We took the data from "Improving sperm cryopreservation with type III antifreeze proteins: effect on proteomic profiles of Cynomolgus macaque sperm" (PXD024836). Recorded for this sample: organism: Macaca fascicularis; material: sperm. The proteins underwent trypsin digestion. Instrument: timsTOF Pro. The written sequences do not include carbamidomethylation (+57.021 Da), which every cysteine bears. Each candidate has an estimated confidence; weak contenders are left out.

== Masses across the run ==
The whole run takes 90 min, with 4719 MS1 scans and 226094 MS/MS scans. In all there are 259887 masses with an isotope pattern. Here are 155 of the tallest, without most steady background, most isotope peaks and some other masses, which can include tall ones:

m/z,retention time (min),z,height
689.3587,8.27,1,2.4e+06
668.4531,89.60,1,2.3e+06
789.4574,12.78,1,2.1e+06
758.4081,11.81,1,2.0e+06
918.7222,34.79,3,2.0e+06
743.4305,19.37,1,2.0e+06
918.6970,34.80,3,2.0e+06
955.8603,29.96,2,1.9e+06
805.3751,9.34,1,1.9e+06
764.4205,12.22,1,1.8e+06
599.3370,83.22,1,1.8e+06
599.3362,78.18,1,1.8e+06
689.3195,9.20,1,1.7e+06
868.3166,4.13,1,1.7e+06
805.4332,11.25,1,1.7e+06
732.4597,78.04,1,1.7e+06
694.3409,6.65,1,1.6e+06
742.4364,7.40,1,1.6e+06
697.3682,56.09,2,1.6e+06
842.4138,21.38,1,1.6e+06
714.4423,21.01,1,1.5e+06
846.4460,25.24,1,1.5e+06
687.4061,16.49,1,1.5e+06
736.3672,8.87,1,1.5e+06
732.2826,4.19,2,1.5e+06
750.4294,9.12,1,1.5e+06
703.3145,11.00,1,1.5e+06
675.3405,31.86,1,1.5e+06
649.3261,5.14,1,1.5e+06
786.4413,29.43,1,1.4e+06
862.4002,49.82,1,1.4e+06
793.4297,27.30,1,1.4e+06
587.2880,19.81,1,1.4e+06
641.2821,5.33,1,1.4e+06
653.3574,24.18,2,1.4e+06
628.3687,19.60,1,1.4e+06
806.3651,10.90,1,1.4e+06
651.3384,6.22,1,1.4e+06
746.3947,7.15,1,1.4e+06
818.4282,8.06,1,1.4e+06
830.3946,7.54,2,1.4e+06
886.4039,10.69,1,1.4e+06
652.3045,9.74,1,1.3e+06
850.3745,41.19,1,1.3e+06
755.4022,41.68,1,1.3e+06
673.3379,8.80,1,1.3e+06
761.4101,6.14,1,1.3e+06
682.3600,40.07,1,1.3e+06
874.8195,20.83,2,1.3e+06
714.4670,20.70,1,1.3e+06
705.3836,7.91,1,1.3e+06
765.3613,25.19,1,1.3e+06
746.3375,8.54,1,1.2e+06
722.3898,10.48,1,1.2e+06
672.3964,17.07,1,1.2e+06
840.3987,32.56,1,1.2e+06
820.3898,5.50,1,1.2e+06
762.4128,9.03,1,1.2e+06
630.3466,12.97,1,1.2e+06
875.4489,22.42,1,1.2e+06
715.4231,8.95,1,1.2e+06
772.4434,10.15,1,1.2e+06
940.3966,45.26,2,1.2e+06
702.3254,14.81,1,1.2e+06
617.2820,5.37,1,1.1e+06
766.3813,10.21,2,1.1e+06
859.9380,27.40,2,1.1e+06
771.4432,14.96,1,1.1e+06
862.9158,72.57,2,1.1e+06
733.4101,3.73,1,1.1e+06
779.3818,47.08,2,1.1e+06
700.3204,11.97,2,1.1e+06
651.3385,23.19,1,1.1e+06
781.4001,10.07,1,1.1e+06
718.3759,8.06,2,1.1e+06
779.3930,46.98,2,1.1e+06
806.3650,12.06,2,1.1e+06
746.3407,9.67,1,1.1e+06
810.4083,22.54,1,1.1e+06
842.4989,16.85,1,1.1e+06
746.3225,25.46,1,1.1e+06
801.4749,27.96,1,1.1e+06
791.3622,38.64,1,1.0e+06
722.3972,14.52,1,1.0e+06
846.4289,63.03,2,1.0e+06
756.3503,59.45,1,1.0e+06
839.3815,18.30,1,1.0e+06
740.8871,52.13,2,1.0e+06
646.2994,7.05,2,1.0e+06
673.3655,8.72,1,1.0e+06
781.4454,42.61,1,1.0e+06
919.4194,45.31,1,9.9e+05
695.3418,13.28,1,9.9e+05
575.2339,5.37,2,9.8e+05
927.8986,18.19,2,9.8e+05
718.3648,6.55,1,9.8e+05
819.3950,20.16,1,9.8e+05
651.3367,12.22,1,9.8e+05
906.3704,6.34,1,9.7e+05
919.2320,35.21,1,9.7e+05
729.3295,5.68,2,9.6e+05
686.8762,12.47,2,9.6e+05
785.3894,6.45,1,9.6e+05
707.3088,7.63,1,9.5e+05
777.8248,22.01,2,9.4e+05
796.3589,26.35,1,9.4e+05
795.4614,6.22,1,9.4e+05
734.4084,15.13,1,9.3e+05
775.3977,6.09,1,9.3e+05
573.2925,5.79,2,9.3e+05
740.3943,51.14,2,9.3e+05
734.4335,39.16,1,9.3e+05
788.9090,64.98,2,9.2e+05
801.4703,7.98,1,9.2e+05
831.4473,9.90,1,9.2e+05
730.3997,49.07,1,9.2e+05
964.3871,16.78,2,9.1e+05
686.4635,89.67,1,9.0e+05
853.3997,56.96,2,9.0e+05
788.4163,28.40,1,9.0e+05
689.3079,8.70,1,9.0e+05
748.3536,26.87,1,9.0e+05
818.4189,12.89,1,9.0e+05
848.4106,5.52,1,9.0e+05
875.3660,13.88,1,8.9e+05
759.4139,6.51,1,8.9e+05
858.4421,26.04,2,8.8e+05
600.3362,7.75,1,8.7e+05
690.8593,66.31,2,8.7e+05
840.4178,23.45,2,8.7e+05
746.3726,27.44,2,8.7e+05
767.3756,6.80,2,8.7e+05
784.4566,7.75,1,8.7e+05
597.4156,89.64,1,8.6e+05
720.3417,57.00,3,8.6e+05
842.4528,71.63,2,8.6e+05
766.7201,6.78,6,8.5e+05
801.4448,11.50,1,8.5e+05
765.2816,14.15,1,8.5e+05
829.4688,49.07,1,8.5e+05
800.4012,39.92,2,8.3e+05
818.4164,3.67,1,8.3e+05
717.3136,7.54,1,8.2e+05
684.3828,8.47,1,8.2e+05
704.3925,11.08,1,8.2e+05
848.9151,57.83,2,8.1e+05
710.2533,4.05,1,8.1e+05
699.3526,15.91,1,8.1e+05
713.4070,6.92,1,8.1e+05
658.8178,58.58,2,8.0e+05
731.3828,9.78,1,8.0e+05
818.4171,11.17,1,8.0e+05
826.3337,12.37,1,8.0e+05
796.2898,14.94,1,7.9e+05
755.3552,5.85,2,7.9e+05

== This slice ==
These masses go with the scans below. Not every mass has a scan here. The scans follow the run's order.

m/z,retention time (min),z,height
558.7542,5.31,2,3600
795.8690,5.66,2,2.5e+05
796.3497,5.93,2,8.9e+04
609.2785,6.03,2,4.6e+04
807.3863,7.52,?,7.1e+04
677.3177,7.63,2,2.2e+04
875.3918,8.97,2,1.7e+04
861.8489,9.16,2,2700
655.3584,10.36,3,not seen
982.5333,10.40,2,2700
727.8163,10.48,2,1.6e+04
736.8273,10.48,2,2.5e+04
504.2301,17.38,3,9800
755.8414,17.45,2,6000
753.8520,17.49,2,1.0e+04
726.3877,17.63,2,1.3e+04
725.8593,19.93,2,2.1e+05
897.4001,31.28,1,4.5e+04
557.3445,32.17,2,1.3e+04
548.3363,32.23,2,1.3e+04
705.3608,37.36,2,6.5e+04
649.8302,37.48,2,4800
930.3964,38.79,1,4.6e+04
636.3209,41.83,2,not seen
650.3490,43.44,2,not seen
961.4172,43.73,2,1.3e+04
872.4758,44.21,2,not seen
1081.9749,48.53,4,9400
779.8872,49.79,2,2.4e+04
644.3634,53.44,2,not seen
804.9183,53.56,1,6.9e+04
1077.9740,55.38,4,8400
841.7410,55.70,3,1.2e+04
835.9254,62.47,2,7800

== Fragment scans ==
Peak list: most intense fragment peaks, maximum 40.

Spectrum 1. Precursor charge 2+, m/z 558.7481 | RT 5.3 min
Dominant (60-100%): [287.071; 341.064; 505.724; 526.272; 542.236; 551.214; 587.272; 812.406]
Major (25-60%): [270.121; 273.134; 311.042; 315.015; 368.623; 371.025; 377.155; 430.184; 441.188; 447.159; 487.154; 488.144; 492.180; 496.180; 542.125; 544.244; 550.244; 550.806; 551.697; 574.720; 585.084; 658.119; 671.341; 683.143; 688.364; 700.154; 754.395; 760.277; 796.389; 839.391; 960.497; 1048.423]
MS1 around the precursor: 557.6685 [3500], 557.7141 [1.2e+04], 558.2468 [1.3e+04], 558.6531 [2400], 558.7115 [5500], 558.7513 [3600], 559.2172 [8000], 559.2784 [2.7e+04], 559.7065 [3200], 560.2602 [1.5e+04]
First choice: unknown

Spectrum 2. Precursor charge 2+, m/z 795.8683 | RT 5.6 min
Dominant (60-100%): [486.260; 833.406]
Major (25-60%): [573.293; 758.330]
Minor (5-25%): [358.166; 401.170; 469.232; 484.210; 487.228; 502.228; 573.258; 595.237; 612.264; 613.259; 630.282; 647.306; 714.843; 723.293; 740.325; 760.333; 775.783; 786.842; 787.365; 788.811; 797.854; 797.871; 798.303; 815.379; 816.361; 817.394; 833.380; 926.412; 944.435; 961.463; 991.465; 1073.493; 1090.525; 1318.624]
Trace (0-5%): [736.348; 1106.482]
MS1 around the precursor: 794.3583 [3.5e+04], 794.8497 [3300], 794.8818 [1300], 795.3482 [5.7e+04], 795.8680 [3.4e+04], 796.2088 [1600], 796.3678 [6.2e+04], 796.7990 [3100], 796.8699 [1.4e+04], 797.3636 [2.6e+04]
First choice: GSQTQQQPYSPQNK (confidence 0.99)
Annotation: internal-QTQ at 358.166; y4-NH3 at 469.232; b5-H2O at 484.210; y4 at 486.260; b5 at 502.228; internal-PYSPQ at 573.258; y5 at 573.293; b6-H2O at 612.264; b6-NH3 at 613.259; b6 at 630.282; y12-H2O++ at 714.843; y6 at 736.348; b7-H2O at 740.325; b7 at 758.330; p-NH3++ at 787.365; y7 at 833.406; y8-NH3 at 944.435; y8 at 961.463; y11 at 1318.624

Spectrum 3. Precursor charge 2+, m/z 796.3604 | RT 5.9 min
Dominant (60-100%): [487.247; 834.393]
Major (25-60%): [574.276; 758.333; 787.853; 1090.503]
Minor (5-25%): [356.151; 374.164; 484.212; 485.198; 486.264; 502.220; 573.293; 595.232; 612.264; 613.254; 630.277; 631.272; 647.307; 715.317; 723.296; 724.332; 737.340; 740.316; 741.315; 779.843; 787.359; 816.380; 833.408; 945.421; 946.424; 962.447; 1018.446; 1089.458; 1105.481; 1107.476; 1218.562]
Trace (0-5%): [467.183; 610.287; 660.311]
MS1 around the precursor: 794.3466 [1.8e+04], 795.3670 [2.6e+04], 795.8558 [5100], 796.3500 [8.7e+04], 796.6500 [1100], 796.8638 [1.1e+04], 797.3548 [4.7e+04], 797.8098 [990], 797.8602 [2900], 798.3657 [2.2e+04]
Compared with scan 2, the neutral mass is about 0.98 Da heavier. Shared peaks include that scan's b5, b6 and b7. Shifted by that mass: scan 2's y4 to 487.247, y5 to 574.276, y6 to 737.340, y7 to 834.393, y8 to 962.447.
First choice: GSQTQQQPYSPQN(deam)K (confidence 0.75); else GSQTQQQPYSPQ(deam)NK (confidence 0.20)
Annotation (best match): b4-H2O at 356.151; b4 at 374.164; b5-H2O at 484.212; b5-NH3 at 485.198; y4 at 487.247; b5 at 502.220; y5 at 574.276; b6-H2O at 612.264; b6-NH3 at 613.254; b6 at 630.277; y11++ at 660.311; y12++ at 724.332; y6 at 737.340; b7-H2O at 740.316; b7-NH3 at 741.315; b7 at 758.333; p-H2O++ at 787.359; p-NH3++ at 787.853; y7-H2O at 816.380; y7 at 834.393; y8-NH3 at 945.421; y8-NH3 13C at 946.424; y8 at 962.447; b9 at 1018.446; y9 at 1090.503; b10 at 1105.481; y10 at 1218.562

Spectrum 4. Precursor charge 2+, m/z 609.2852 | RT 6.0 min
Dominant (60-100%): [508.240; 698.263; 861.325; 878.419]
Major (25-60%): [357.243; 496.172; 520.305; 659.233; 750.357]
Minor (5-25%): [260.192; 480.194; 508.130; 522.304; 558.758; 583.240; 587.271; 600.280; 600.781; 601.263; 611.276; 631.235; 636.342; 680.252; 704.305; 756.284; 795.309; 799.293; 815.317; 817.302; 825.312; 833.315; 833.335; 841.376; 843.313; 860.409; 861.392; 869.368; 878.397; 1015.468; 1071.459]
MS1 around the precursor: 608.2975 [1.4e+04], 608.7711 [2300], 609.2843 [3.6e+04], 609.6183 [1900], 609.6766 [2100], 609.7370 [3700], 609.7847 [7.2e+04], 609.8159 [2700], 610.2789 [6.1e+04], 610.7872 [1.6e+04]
First choice: TTHQDDYPIK (confidence 0.99)
Annotation: y2 at 260.192; y3 at 357.243; internal-HQDD at 496.172; y8++ at 508.240; y4 at 520.305; y9++ at 558.758; b5 at 583.240; p-H2O++ at 600.280; p-H2O++ 13C at 600.781; b6-H2O at 680.252; b6 at 698.263; y6 at 750.357; a7 at 833.335; b7-H2O at 843.313; y7-H2O at 860.409; b7 at 861.325; y7-NH3 at 861.392; y7 at 878.419; y8 at 1015.468; b9 at 1071.459

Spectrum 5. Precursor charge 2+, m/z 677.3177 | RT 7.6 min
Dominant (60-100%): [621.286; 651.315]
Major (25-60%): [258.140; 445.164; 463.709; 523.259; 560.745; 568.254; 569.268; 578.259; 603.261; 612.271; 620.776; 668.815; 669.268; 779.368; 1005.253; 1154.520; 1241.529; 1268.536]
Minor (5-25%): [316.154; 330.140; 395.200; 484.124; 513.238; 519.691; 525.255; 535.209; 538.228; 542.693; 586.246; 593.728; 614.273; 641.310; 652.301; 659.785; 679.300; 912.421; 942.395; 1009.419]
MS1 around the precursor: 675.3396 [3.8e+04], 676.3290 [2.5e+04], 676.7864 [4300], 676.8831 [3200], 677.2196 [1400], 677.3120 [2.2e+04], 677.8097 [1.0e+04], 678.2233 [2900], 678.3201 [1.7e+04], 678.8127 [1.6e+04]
First choice: IS(-h2o)QTYQQQYGR (confidence 0.65); else ISQT(-h2o)YQQQYGR (confidence 0.25)
Annotation (best match): y3 at 395.200; y8-H2O++ at 513.238; y4 at 523.259; y10-NH3++ at 612.271; y5 at 651.315; p-NH3++ at 668.815; y6 at 779.368; y9-NH3 at 1154.520

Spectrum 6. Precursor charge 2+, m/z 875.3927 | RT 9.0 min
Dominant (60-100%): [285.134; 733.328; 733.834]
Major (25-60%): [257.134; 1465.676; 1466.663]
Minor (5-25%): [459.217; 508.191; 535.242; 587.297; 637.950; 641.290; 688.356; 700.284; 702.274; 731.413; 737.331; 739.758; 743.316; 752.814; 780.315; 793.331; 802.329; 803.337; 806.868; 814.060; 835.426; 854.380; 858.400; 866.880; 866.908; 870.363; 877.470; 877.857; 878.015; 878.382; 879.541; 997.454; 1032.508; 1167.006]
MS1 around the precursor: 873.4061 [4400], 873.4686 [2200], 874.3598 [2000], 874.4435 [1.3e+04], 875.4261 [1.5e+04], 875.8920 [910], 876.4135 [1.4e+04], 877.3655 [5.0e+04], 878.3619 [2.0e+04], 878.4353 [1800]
First choice: HFPSACQSFTHTTTK (confidence 0.90)
Annotation: a2 at 257.134; b2 at 285.134; y11++ at 641.290; y6 at 688.356; b6 at 700.284; y13++ at 733.328; y13++ 13C at 733.834; b13-NH3++ at 743.316; b14-H2O++ at 793.331; y14++ at 806.868; y7 at 835.426; p-NH3++ at 866.880; y9-H2O at 1032.508; y13 at 1465.676

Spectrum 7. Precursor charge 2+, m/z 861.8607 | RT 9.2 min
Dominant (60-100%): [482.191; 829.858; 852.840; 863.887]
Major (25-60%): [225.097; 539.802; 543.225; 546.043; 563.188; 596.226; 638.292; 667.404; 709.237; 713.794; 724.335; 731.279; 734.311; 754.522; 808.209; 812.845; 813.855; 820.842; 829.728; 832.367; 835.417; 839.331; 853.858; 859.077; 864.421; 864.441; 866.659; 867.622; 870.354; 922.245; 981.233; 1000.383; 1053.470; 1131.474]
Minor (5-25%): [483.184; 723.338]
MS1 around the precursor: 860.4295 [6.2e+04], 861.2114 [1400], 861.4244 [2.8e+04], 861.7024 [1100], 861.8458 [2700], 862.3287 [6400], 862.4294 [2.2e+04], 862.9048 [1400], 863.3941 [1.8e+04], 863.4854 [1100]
First choice: HSAGELQQM(ox)MAECSK (confidence 0.30); else HSAGELQQMM(ox)AECSK (confidence 0.30)
Annotation (best match): b2 at 225.097; b5 at 482.191; b7 at 723.338; y8 at 1000.383

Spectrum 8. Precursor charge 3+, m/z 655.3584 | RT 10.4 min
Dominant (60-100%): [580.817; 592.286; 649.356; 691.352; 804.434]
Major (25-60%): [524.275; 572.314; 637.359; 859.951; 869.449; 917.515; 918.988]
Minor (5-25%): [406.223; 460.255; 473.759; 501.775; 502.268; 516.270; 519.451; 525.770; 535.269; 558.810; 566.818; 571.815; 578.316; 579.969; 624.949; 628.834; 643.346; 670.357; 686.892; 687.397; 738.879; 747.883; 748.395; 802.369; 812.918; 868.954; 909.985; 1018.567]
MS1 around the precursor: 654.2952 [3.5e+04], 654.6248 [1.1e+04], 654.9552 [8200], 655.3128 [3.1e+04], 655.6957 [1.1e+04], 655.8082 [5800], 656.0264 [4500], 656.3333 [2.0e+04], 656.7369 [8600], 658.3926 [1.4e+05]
First choice: KVLEHTTHTLLVGESATK (confidence 0.99)
Annotation: y4 at 406.223; b8++ at 473.759; b9++ at 524.275; y5 at 535.269; b10-H2O++ at 571.815; y11++ at 578.316; b10++ at 580.817; y6 at 592.286; y12++ at 628.834; b11++ at 637.359; p-H2O+++ at 649.356; y13-H2O++ at 670.357; b12++ at 686.892; y7 at 691.352; y14-H2O++ at 738.879; y14++ at 747.883; y8 at 804.434; y16-H2O++ at 859.951; y16++ at 868.954; y17-NH3++ at 909.985; y9 at 917.515; y10 at 1018.567

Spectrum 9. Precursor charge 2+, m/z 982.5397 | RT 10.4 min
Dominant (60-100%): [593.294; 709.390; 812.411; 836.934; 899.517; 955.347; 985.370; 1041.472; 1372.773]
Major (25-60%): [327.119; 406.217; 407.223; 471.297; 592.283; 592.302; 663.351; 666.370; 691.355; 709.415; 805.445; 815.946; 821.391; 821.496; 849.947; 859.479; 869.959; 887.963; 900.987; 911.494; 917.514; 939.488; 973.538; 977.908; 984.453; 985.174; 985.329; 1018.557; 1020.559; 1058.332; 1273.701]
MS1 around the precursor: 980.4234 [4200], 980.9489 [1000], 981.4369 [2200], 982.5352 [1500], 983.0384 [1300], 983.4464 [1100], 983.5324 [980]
Same neutral mass as scan 8, in a different charge state and at about the same time. Recurring here: that scan's y4, y6, y7, y9 and y10.
First choice: KVLEHTTHTLLVGESATK (confidence 0.60)
Annotation: y4 at 406.217; y6 at 592.283; y7 at 691.355; y15++ at 812.411; b16-H2O++ at 849.947; y9-H2O at 899.517; b17-NH3++ at 900.987; y9 at 917.514; p-H2O++ at 973.538; y10 at 1018.557; b11 at 1273.701; b12 at 1372.773

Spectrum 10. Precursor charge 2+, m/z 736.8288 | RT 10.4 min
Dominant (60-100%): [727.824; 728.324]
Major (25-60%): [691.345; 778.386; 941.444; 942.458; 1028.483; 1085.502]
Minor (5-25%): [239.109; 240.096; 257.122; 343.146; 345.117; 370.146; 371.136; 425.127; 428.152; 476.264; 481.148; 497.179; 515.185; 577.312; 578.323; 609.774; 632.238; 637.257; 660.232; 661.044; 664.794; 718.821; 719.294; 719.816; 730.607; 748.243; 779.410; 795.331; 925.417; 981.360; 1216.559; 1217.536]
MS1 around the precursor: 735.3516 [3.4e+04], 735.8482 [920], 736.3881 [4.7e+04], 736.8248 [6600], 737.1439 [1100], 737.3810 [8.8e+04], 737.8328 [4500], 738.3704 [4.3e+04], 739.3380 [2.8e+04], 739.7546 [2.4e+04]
First choice: QQMGSYSNTSIEK (confidence 0.99)
Annotation: b2-H2O at 239.109; b2-NH3 at 240.096; b2 at 257.122; b3-H2O at 370.146; b3-NH3 at 371.136; b4-NH3 at 428.152; y4 at 476.264; b5-NH3 at 515.185; y5 at 577.312; y6 at 691.345; p-H2O++ at 727.824; p-NH3++ at 728.324; y7 at 778.386; y8 at 941.444; y9 at 1028.483; y10 at 1085.502; y11 at 1216.559

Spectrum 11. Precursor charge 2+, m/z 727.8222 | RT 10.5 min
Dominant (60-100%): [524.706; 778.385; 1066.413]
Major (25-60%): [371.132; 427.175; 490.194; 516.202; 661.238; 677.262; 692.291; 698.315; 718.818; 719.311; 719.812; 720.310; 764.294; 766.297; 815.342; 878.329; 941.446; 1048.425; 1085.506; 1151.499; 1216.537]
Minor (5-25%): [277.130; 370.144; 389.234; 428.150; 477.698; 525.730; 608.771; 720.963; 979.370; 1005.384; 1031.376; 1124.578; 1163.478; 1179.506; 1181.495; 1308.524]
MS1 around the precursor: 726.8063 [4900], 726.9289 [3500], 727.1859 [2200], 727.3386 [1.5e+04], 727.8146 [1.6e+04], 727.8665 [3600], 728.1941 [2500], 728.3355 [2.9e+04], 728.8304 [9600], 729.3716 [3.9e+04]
First choice: no confident match

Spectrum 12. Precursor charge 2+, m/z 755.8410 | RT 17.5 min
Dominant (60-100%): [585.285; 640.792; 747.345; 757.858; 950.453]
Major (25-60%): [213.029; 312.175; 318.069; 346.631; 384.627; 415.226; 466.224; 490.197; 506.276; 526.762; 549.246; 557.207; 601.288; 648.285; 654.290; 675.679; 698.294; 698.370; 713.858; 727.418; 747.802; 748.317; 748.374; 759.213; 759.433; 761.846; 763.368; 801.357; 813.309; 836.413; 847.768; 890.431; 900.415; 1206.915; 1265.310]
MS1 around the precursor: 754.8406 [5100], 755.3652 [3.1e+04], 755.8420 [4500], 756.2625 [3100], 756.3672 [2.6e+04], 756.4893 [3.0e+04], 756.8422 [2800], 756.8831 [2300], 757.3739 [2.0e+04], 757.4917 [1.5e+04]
First choice: TECGIDHICIHR (confidence 0.85)
Annotation: y2 at 312.175; y4 at 585.285; y10++ at 640.792; y5 at 698.370; b7 at 813.309; y7 at 950.453

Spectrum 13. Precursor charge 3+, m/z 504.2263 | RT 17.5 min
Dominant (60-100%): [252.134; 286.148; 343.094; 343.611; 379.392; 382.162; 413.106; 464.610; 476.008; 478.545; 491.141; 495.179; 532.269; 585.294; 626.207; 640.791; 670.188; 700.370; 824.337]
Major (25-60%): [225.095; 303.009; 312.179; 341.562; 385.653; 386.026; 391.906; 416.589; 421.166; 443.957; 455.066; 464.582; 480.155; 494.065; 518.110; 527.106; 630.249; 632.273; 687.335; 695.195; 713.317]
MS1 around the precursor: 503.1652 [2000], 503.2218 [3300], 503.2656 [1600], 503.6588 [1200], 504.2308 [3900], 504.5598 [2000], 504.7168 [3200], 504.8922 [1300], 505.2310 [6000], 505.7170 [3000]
First choice: TECGIDHICIHR (confidence 0.40)
Annotation: y2 at 312.179; y8++ at 532.269; y4 at 585.294; y10++ at 640.791

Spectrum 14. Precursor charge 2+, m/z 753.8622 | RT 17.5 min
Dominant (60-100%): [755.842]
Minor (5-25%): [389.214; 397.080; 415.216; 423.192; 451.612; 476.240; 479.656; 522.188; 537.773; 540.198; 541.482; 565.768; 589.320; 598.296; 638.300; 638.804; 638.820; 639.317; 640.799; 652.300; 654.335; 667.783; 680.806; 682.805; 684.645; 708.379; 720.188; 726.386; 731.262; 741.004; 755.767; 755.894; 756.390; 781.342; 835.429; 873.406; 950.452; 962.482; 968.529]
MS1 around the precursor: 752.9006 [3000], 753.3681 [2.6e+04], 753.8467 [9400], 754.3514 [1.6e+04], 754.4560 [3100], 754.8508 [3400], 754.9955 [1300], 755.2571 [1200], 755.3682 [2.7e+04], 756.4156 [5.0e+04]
First choice: TEGHDLQHISNQK (confidence 0.99)
Annotation: y3 at 389.214; internal-GHDL at 423.192; y4 at 476.240; b5-H2O at 522.188; b5 at 540.198; y5 at 589.320; y11++ at 638.820; y11++ 13C at 639.317; b12++ at 680.806; y6-H2O at 708.379; y6 at 726.386; b7 at 781.342

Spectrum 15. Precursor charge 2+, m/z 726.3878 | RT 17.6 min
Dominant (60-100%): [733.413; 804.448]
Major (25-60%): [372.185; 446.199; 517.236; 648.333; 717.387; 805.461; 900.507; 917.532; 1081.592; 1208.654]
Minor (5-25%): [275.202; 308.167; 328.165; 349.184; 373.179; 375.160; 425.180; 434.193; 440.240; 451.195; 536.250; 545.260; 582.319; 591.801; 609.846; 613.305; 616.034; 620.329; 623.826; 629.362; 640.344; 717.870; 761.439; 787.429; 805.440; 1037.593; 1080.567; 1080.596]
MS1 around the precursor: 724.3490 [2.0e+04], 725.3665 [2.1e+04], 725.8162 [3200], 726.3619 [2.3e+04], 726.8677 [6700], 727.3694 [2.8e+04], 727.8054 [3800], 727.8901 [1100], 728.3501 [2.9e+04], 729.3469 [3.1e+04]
First choice: ATAGAYIASQTVK(carb)K (confidence 0.30); else ATAGAYIASQTVKK(carb) (confidence 0.05)
Annotation (best match): b5 at 372.185; b6-H2O at 517.236; y5-NH3 at 629.362; y12++ at 640.344; b7 at 648.333; p-H2O++ at 717.387; p-NH3++ at 717.870; y6 at 733.413; y7-NH3 at 787.429; y7 at 804.448; y8-NH3 at 900.507; y8 at 917.532; y9 at 1080.596; y11 at 1208.654

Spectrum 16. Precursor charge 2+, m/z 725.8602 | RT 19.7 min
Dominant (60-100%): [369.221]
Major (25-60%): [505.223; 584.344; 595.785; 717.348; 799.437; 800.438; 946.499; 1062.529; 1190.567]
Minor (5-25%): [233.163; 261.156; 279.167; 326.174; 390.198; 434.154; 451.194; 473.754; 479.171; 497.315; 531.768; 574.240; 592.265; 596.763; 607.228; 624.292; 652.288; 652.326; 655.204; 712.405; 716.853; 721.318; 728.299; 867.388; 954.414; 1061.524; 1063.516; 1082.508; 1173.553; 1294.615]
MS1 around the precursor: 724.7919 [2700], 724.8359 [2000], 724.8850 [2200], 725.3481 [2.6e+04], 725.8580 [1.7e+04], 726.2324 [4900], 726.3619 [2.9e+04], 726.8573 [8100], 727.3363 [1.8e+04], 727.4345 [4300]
First choice: FIEDFSQSKPPR (confidence 0.99)
Annotation: a2 at 233.163; b2 at 261.156; y3 at 369.221; b3 at 390.198; y8++ at 473.754; internal-EDFS at 479.171; y4 at 497.315; b4 at 505.223; y5 at 584.344; y10++ at 595.785; a5 at 624.292; b5 at 652.288; y11++ at 652.326; y6 at 712.405; p-H2O++ at 716.853; p-NH3++ at 717.348; b6-H2O at 721.318; y7 at 799.437; b7 at 867.388; y8 at 946.499; b8 at 954.414; y9 at 1061.524; b9 at 1082.508; y10-NH3 at 1173.553; y10 at 1190.567

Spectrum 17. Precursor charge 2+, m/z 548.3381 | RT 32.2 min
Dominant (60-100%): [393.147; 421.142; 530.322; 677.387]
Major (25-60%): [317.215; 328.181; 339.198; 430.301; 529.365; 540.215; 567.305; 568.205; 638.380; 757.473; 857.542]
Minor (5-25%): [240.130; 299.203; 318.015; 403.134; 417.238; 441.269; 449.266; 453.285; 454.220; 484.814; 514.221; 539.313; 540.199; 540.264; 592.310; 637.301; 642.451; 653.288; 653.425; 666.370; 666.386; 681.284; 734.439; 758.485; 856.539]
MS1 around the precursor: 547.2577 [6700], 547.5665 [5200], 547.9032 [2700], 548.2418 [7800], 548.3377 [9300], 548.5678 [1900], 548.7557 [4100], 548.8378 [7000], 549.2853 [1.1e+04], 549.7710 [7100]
First choice: (pyro)-EKVDLVLLGK (confidence 0.70)
Annotation: b2 at 240.130; y3-H2O at 299.203; y3 at 317.215; internal-VDL at 328.181; b3 at 339.198; y4 at 430.301; internal-DLVL at 441.269; b4 at 454.220; y5 at 529.365; a5 at 539.313; b5 at 567.305; a6 at 638.380; y6 at 642.451; b6 at 666.386; y7 at 757.473; y8 at 856.539

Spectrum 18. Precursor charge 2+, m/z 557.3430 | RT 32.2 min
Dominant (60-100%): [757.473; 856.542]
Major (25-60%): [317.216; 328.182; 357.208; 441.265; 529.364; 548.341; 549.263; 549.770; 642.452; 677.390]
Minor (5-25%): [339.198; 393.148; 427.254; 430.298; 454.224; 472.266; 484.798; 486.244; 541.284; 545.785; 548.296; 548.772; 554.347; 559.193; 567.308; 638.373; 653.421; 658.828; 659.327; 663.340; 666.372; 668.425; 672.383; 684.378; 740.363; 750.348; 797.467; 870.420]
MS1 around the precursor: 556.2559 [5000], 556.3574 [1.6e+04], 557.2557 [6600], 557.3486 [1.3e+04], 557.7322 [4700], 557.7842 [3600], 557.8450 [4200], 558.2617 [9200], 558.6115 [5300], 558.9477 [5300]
First choice: EKVDLVLLGK (confidence 0.99)
Annotation: y3 at 317.216; internal-VDL at 328.182; b3-H2O at 339.198; b3 at 357.208; internal-VDLV at 427.254; y4 at 430.298; internal-DLVL at 441.265; b4-H2O at 454.224; y5 at 529.364; p-H2O++ at 548.341; b5-H2O at 567.308; y6 at 642.452; b6-H2O at 666.372; b6 at 684.378; y7 at 757.473; b7 at 797.467; y8 at 856.542

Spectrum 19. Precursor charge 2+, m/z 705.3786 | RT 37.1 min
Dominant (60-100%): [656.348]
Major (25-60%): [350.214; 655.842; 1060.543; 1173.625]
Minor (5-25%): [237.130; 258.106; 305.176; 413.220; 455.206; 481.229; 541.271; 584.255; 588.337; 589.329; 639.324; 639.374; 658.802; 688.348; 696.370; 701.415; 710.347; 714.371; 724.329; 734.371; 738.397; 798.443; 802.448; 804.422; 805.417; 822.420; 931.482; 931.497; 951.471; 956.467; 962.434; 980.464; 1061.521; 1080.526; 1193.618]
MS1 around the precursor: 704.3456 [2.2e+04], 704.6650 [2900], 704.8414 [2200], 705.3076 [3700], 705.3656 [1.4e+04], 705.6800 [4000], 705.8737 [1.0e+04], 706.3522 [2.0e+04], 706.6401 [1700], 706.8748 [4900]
First choice: VHLEETIEQLAK (confidence 0.99)
Annotation: b2 at 237.130; internal-EQ at 258.106; b3 at 350.214; y5 at 588.337; y11++ at 655.842; p-H2O++ at 696.370; y6 at 701.415; y7 at 802.448; b7-H2O at 804.422; b7 at 822.420; y8 at 931.497; b8 at 951.471; y9 at 1060.543; b9-H2O at 1061.521; y10 at 1173.625

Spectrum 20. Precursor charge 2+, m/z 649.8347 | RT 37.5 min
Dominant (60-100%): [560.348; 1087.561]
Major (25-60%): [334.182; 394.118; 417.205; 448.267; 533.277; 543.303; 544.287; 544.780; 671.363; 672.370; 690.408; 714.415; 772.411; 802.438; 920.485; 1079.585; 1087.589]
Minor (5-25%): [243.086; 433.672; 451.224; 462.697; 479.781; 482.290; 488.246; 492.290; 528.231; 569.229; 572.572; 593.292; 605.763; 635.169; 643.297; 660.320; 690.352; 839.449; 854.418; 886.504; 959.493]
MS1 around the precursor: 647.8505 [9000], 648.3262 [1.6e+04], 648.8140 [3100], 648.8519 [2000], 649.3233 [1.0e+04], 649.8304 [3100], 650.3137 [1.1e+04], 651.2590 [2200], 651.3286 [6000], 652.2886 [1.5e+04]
First choice: PNPAFTPEINAK (confidence 0.85)
Annotation: y10++ at 544.287; y6 at 671.363; y7 at 772.411; y10 at 1087.561

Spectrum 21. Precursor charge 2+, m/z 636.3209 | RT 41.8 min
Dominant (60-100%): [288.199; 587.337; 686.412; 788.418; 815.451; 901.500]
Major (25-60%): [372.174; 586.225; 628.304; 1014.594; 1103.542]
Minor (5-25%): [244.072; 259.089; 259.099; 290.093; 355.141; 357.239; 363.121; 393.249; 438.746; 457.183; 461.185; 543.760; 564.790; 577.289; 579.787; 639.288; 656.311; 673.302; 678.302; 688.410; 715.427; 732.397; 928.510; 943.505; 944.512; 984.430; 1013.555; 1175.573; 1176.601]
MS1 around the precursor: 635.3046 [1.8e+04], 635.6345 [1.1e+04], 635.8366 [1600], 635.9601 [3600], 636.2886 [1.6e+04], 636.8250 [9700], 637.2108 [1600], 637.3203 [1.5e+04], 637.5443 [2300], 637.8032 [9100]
First choice: PACQEVALDIR (confidence 0.99)
Annotation: y2 at 288.199; b4 at 457.183; y9-NH3++ at 543.760; b5 at 586.225; y5 at 587.337; y6 at 686.412; y7 at 815.451; y8 at 943.505; y8 13C at 944.512; b9 at 984.430; y9 at 1103.542

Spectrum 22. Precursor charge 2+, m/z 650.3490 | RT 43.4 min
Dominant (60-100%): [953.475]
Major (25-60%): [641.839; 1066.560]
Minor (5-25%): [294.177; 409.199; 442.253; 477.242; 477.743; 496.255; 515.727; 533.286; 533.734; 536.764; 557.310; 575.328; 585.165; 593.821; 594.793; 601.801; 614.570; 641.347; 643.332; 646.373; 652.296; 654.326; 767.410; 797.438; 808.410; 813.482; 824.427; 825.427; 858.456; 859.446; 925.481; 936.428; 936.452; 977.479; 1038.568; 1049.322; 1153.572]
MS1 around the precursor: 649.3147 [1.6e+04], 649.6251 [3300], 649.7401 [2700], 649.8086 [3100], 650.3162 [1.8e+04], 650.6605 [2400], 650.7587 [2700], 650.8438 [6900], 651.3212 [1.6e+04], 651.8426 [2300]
First choice: WVRPDLGELSK (confidence 0.99)
Annotation: b3 at 442.253; b8++ at 477.242; b8++ 13C at 477.743; y5 at 533.286; y10++ at 557.310; p-H2O++ at 641.347; p-NH3++ at 641.839; y6 at 646.373; b5 at 654.326; b6 at 767.410; b7 at 824.427; y8 at 858.456; a8 at 925.481; b8-NH3 at 936.452; b8 at 953.475; a9 at 1038.568; b9 at 1066.560; b10 at 1153.572

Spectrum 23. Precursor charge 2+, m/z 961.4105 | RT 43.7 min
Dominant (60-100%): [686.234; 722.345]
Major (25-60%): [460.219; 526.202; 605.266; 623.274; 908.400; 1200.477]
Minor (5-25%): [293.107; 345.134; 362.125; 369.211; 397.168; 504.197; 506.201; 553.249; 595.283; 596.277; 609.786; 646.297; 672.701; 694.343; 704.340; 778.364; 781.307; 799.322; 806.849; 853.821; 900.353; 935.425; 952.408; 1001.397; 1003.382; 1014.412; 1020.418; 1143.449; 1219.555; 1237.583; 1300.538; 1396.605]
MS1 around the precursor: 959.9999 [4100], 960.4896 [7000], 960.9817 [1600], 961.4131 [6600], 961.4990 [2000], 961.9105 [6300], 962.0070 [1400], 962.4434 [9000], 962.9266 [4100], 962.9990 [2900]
First choice: IVCSYVGENTLCESQY (confidence 0.99)
Annotation: y2-NH3 at 293.107; internal-ENT at 345.134; y3 at 397.168; b4 at 460.219; y4 at 526.202; a5 at 595.283; b5-H2O at 605.266; b5 at 623.274; y5 at 686.234; b6-H2O at 704.340; b6 at 722.345; y6-H2O at 781.307; y6 at 799.322; y7 at 900.353; b8 at 908.400; p-H2O++ at 952.408; y8 at 1014.412; y9 at 1143.449; y10 at 1200.477; b11-NH3 at 1219.555; b12 at 1396.605

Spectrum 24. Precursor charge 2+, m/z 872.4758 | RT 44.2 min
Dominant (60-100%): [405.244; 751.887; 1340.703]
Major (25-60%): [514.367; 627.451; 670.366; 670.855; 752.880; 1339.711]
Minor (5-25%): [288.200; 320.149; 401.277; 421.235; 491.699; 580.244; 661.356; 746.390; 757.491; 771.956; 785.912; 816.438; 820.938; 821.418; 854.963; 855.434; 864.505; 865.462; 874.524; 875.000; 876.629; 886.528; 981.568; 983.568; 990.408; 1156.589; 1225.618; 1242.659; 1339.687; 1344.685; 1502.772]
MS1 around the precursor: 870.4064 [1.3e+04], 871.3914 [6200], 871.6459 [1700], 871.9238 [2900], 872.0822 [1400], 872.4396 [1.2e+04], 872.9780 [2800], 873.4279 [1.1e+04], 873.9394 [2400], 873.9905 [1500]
First choice: LKYPNENEEILLLR (confidence 0.90)
Annotation: y2 at 288.200; b3 at 405.244; y4 at 514.367; y5 at 627.451; y11-H2O++ at 661.356; y11++ at 670.366; y12++ at 751.887; y8-H2O at 981.568; y10 at 1242.659; y11 at 1339.711; y12 at 1502.772

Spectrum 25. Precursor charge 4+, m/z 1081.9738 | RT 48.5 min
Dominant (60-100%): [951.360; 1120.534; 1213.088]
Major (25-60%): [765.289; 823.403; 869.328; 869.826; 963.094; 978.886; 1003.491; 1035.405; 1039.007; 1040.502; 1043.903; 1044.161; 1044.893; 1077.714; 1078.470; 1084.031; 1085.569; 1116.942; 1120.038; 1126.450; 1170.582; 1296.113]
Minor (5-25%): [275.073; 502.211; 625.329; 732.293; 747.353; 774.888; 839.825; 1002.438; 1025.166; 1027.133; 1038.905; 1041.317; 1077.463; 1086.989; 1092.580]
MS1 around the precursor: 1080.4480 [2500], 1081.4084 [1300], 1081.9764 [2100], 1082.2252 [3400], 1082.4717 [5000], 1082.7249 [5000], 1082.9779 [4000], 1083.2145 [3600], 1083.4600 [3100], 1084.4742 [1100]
First choice: VGDTEGEYHTASSENCYSVYADQVNIDYLM(ox)NRPQNLR (confidence 0.60)
Annotation: b5 at 502.211; b14++ at 732.293; y12++ at 774.888; y13-NH3++ at 823.403; b16++ at 869.328; b16++ 13C at 869.826; b19++ at 1043.903; p-H2O++++ at 1077.463; p-NH3++++ at 1077.714; y18++ at 1120.038; y18++ 13C at 1120.534; y20++ at 1213.088

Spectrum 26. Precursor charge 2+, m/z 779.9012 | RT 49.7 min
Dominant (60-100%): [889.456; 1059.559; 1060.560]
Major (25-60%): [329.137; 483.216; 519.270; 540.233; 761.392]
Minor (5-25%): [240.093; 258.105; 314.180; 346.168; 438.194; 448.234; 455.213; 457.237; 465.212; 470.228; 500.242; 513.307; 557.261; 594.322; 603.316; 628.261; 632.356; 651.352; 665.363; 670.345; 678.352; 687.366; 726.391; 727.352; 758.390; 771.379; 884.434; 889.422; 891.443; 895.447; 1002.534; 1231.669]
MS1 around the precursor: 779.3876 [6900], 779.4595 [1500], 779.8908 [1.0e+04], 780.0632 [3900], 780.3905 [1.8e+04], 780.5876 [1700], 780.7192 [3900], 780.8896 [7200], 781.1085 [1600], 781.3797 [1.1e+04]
First choice: DAAAK(carb)GIQEIADSVK (confidence 0.70); else DAAAK(carb)GLQEIADSVK (confidence 0.15)
Annotation (best match): b3-H2O at 240.093; b3 at 258.105; internal-AAK(carb) at 314.180; b4 at 329.137; y4 at 448.234; b9-H2O++ at 455.213; b5-NH3 at 483.216; b5 at 500.242; y5 at 519.270; b6-NH3 at 540.233; b6 at 557.261; y6 at 632.356; y12++ at 651.352; b7 at 670.345; y13-NH3++ at 678.352; y7 at 761.392; p-NH3++ at 771.379; y8 at 889.456; y9 at 1002.534; y10 at 1059.559; y10 13C at 1060.560

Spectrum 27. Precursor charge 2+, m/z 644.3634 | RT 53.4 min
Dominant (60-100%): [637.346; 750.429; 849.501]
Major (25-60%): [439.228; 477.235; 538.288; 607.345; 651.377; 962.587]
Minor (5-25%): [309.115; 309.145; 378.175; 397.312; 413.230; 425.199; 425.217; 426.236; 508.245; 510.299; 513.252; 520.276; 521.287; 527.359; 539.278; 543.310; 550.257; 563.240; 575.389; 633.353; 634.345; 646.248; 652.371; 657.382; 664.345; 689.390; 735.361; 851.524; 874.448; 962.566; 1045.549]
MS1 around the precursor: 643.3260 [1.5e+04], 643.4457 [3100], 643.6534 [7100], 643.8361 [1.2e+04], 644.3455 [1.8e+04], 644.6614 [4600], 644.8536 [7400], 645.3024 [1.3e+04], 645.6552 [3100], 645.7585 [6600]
First choice: GT(-h2o)GGALVLVLYDK (confidence 0.35)
Annotation: y3 at 425.199; b6 at 439.228; a7 at 510.299; y4-H2O at 520.276; b7 at 538.288; y12-NH3++ at 607.345; y5 at 637.346; b8 at 651.377; y6 at 750.429; y7 at 849.501; y8 at 962.587

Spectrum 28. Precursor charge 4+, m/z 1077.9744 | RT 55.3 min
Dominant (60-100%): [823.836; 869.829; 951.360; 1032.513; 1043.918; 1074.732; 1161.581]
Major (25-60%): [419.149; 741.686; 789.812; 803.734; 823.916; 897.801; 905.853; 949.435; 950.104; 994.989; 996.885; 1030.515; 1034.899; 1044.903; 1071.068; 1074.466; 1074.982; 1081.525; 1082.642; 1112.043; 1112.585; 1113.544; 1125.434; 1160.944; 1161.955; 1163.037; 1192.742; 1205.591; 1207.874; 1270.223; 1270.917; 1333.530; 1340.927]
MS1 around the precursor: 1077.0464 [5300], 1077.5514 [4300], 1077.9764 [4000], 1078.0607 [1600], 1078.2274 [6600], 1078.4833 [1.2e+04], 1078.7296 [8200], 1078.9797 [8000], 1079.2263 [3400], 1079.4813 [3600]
First choice: VGDTEGEYHTASSENCYSVYADQVNIDYLMNRPQNLR (confidence 0.60)
Annotation: y18+++ at 741.686; y20+++ at 803.734; y13++ at 823.916; y23+++ at 949.435; y16++ at 994.989; y17++ at 1030.515; b19-H2O++ at 1034.899; b19++ at 1043.918; y18++ at 1112.043; b20++ at 1125.434; b21++ at 1160.944; y19++ at 1161.581; y30+++ at 1207.874

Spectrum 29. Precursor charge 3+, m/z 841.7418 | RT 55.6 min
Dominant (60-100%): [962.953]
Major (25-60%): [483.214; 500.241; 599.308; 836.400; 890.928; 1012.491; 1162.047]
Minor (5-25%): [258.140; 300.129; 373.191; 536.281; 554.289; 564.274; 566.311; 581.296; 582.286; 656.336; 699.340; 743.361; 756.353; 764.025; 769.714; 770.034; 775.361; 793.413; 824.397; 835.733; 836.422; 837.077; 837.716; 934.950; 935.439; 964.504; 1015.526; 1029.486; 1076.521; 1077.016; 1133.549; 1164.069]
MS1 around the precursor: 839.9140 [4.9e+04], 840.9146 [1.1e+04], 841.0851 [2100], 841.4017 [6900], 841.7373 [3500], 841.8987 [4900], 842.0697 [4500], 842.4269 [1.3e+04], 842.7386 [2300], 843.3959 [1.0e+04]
First choice: SIGNQVGSPESGHFYGLDLYGGLR (confidence 0.90)
Annotation: b3 at 258.140; internal-GNQ at 300.129; b5-NH3 at 483.214; b5 at 500.241; b6-H2O at 581.296; b6-NH3 at 582.286; b6 at 599.308; b7 at 656.336; b8 at 743.361; y7 at 793.413; p-H2O+++ at 835.733; y16++ at 890.928; y18++ at 962.953; y19++ at 1012.491; y20++ at 1076.521; y20++ 13C at 1077.016; y21++ at 1133.549; y22++ at 1162.047

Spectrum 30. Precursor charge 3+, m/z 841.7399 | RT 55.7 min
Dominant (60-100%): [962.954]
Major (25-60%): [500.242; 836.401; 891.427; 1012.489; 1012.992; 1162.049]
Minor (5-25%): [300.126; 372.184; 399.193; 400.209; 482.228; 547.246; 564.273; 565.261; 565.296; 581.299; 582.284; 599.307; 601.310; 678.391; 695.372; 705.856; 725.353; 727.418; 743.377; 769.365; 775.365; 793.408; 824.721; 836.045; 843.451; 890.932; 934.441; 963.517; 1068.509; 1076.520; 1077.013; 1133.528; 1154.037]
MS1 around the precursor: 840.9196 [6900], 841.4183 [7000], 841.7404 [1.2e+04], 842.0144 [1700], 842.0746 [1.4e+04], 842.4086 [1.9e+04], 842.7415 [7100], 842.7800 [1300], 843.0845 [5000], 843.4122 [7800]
Same precursor as scan 29 and at about the same time. Shared peaks include scan 29's b8, y7, y16++, y18++, y19++, y20++, y21++ and y22++.
First choice: SIGNQVGSPESGHFYGLDLYGGLR (confidence 0.90)
Annotation: internal-GNQ at 300.126; b4 at 372.184; internal-GNQV at 399.193; b5-H2O at 482.228; b5 at 500.242; y5 at 565.296; b6-H2O at 581.299; b6-NH3 at 582.284; b6 at 599.307; y6 at 678.391; y12++ at 705.856; b8-H2O at 725.353; b8 at 743.377; y14-NH3++ at 769.365; y7 at 793.408; y16++ at 890.932; y16++ 13C at 891.427; y17++ at 934.441; y18++ at 962.954; y9 at 963.517; y19++ at 1012.489; y19++ 13C at 1012.992; y20++ at 1076.520; y20++ 13C at 1077.013; y21++ at 1133.528; y22++ at 1162.049

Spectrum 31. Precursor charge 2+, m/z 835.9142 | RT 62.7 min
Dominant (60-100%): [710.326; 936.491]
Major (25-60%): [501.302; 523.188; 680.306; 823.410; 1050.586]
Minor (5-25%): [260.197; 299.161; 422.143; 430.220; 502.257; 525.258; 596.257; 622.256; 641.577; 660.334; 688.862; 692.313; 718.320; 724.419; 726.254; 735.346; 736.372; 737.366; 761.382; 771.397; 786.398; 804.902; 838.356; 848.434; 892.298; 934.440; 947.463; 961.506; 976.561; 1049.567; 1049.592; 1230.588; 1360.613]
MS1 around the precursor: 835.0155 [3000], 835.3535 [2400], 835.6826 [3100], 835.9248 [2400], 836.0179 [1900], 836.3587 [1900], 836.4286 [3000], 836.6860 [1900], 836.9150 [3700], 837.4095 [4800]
First choice: TCFNVLLLPEYSSK (confidence 0.85)
Annotation: internal-CFN at 422.143; b4 at 523.188; y5-NH3 at 596.257; b5 at 622.256; y6-H2O at 692.313; y6 at 710.326; b6-NH3 at 718.320; b6 at 735.346; y7 at 823.410; b7 at 848.434; y8 at 936.491; b8 at 961.506; y9 at 1049.592

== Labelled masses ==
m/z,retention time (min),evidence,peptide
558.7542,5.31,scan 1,unknown
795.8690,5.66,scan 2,GSQTQQQPYSPQNK
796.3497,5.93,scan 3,GSQTQQQPYSPQN(deam)K (site uncertain)
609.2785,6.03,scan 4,TTHQDDYPIK
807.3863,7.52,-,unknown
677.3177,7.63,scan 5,IS(-h2o)QTYQQQYGR (site uncertain)
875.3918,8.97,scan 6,HFPSACQSFTHTTTK
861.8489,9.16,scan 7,HSAGELQQM(ox)MAECSK (only a guess)
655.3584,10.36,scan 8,KVLEHTTHTLLVGESATK
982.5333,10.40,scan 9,KVLEHTTHTLLVGESATK (uncertain)
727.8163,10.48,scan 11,unknown
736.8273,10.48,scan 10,QQMGSYSNTSIEK
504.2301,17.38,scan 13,TECGIDHICIHR (only a guess)
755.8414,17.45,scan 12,TECGIDHICIHR
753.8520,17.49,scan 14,TEGHDLQHISNQK
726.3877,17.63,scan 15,ATAGAYIASQTVK(carb)K (only a guess)
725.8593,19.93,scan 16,FIEDFSQSKPPR
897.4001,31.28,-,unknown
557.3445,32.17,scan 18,EKVDLVLLGK
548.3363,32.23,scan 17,(pyro)-EKVDLVLLGK (uncertain)
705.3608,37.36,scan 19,VHLEETIEQLAK
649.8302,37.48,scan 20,PNPAFTPEINAK
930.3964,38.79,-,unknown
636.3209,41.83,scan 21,PACQEVALDIR
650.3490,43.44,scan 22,WVRPDLGELSK
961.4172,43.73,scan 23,IVCSYVGENTLCESQY
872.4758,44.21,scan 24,LKYPNENEEILLLR
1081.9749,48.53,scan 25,VGDTEGEYHTASSENCYSVYADQVNIDYLM(ox)NRPQNLR (uncertain)
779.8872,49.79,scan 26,DAAAK(carb)GIQEIADSVK (I or L uncertain)
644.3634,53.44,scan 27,GT(-h2o)GGALVLVLYDK (only a guess)
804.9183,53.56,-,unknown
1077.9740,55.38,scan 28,VGDTEGEYHTASSENCYSVYADQVNIDYLMNRPQNLR (uncertain)
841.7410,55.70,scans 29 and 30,SIGNQVGSPESGHFYGLDLYGGLR
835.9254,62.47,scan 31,TCFNVLLLPEYSSK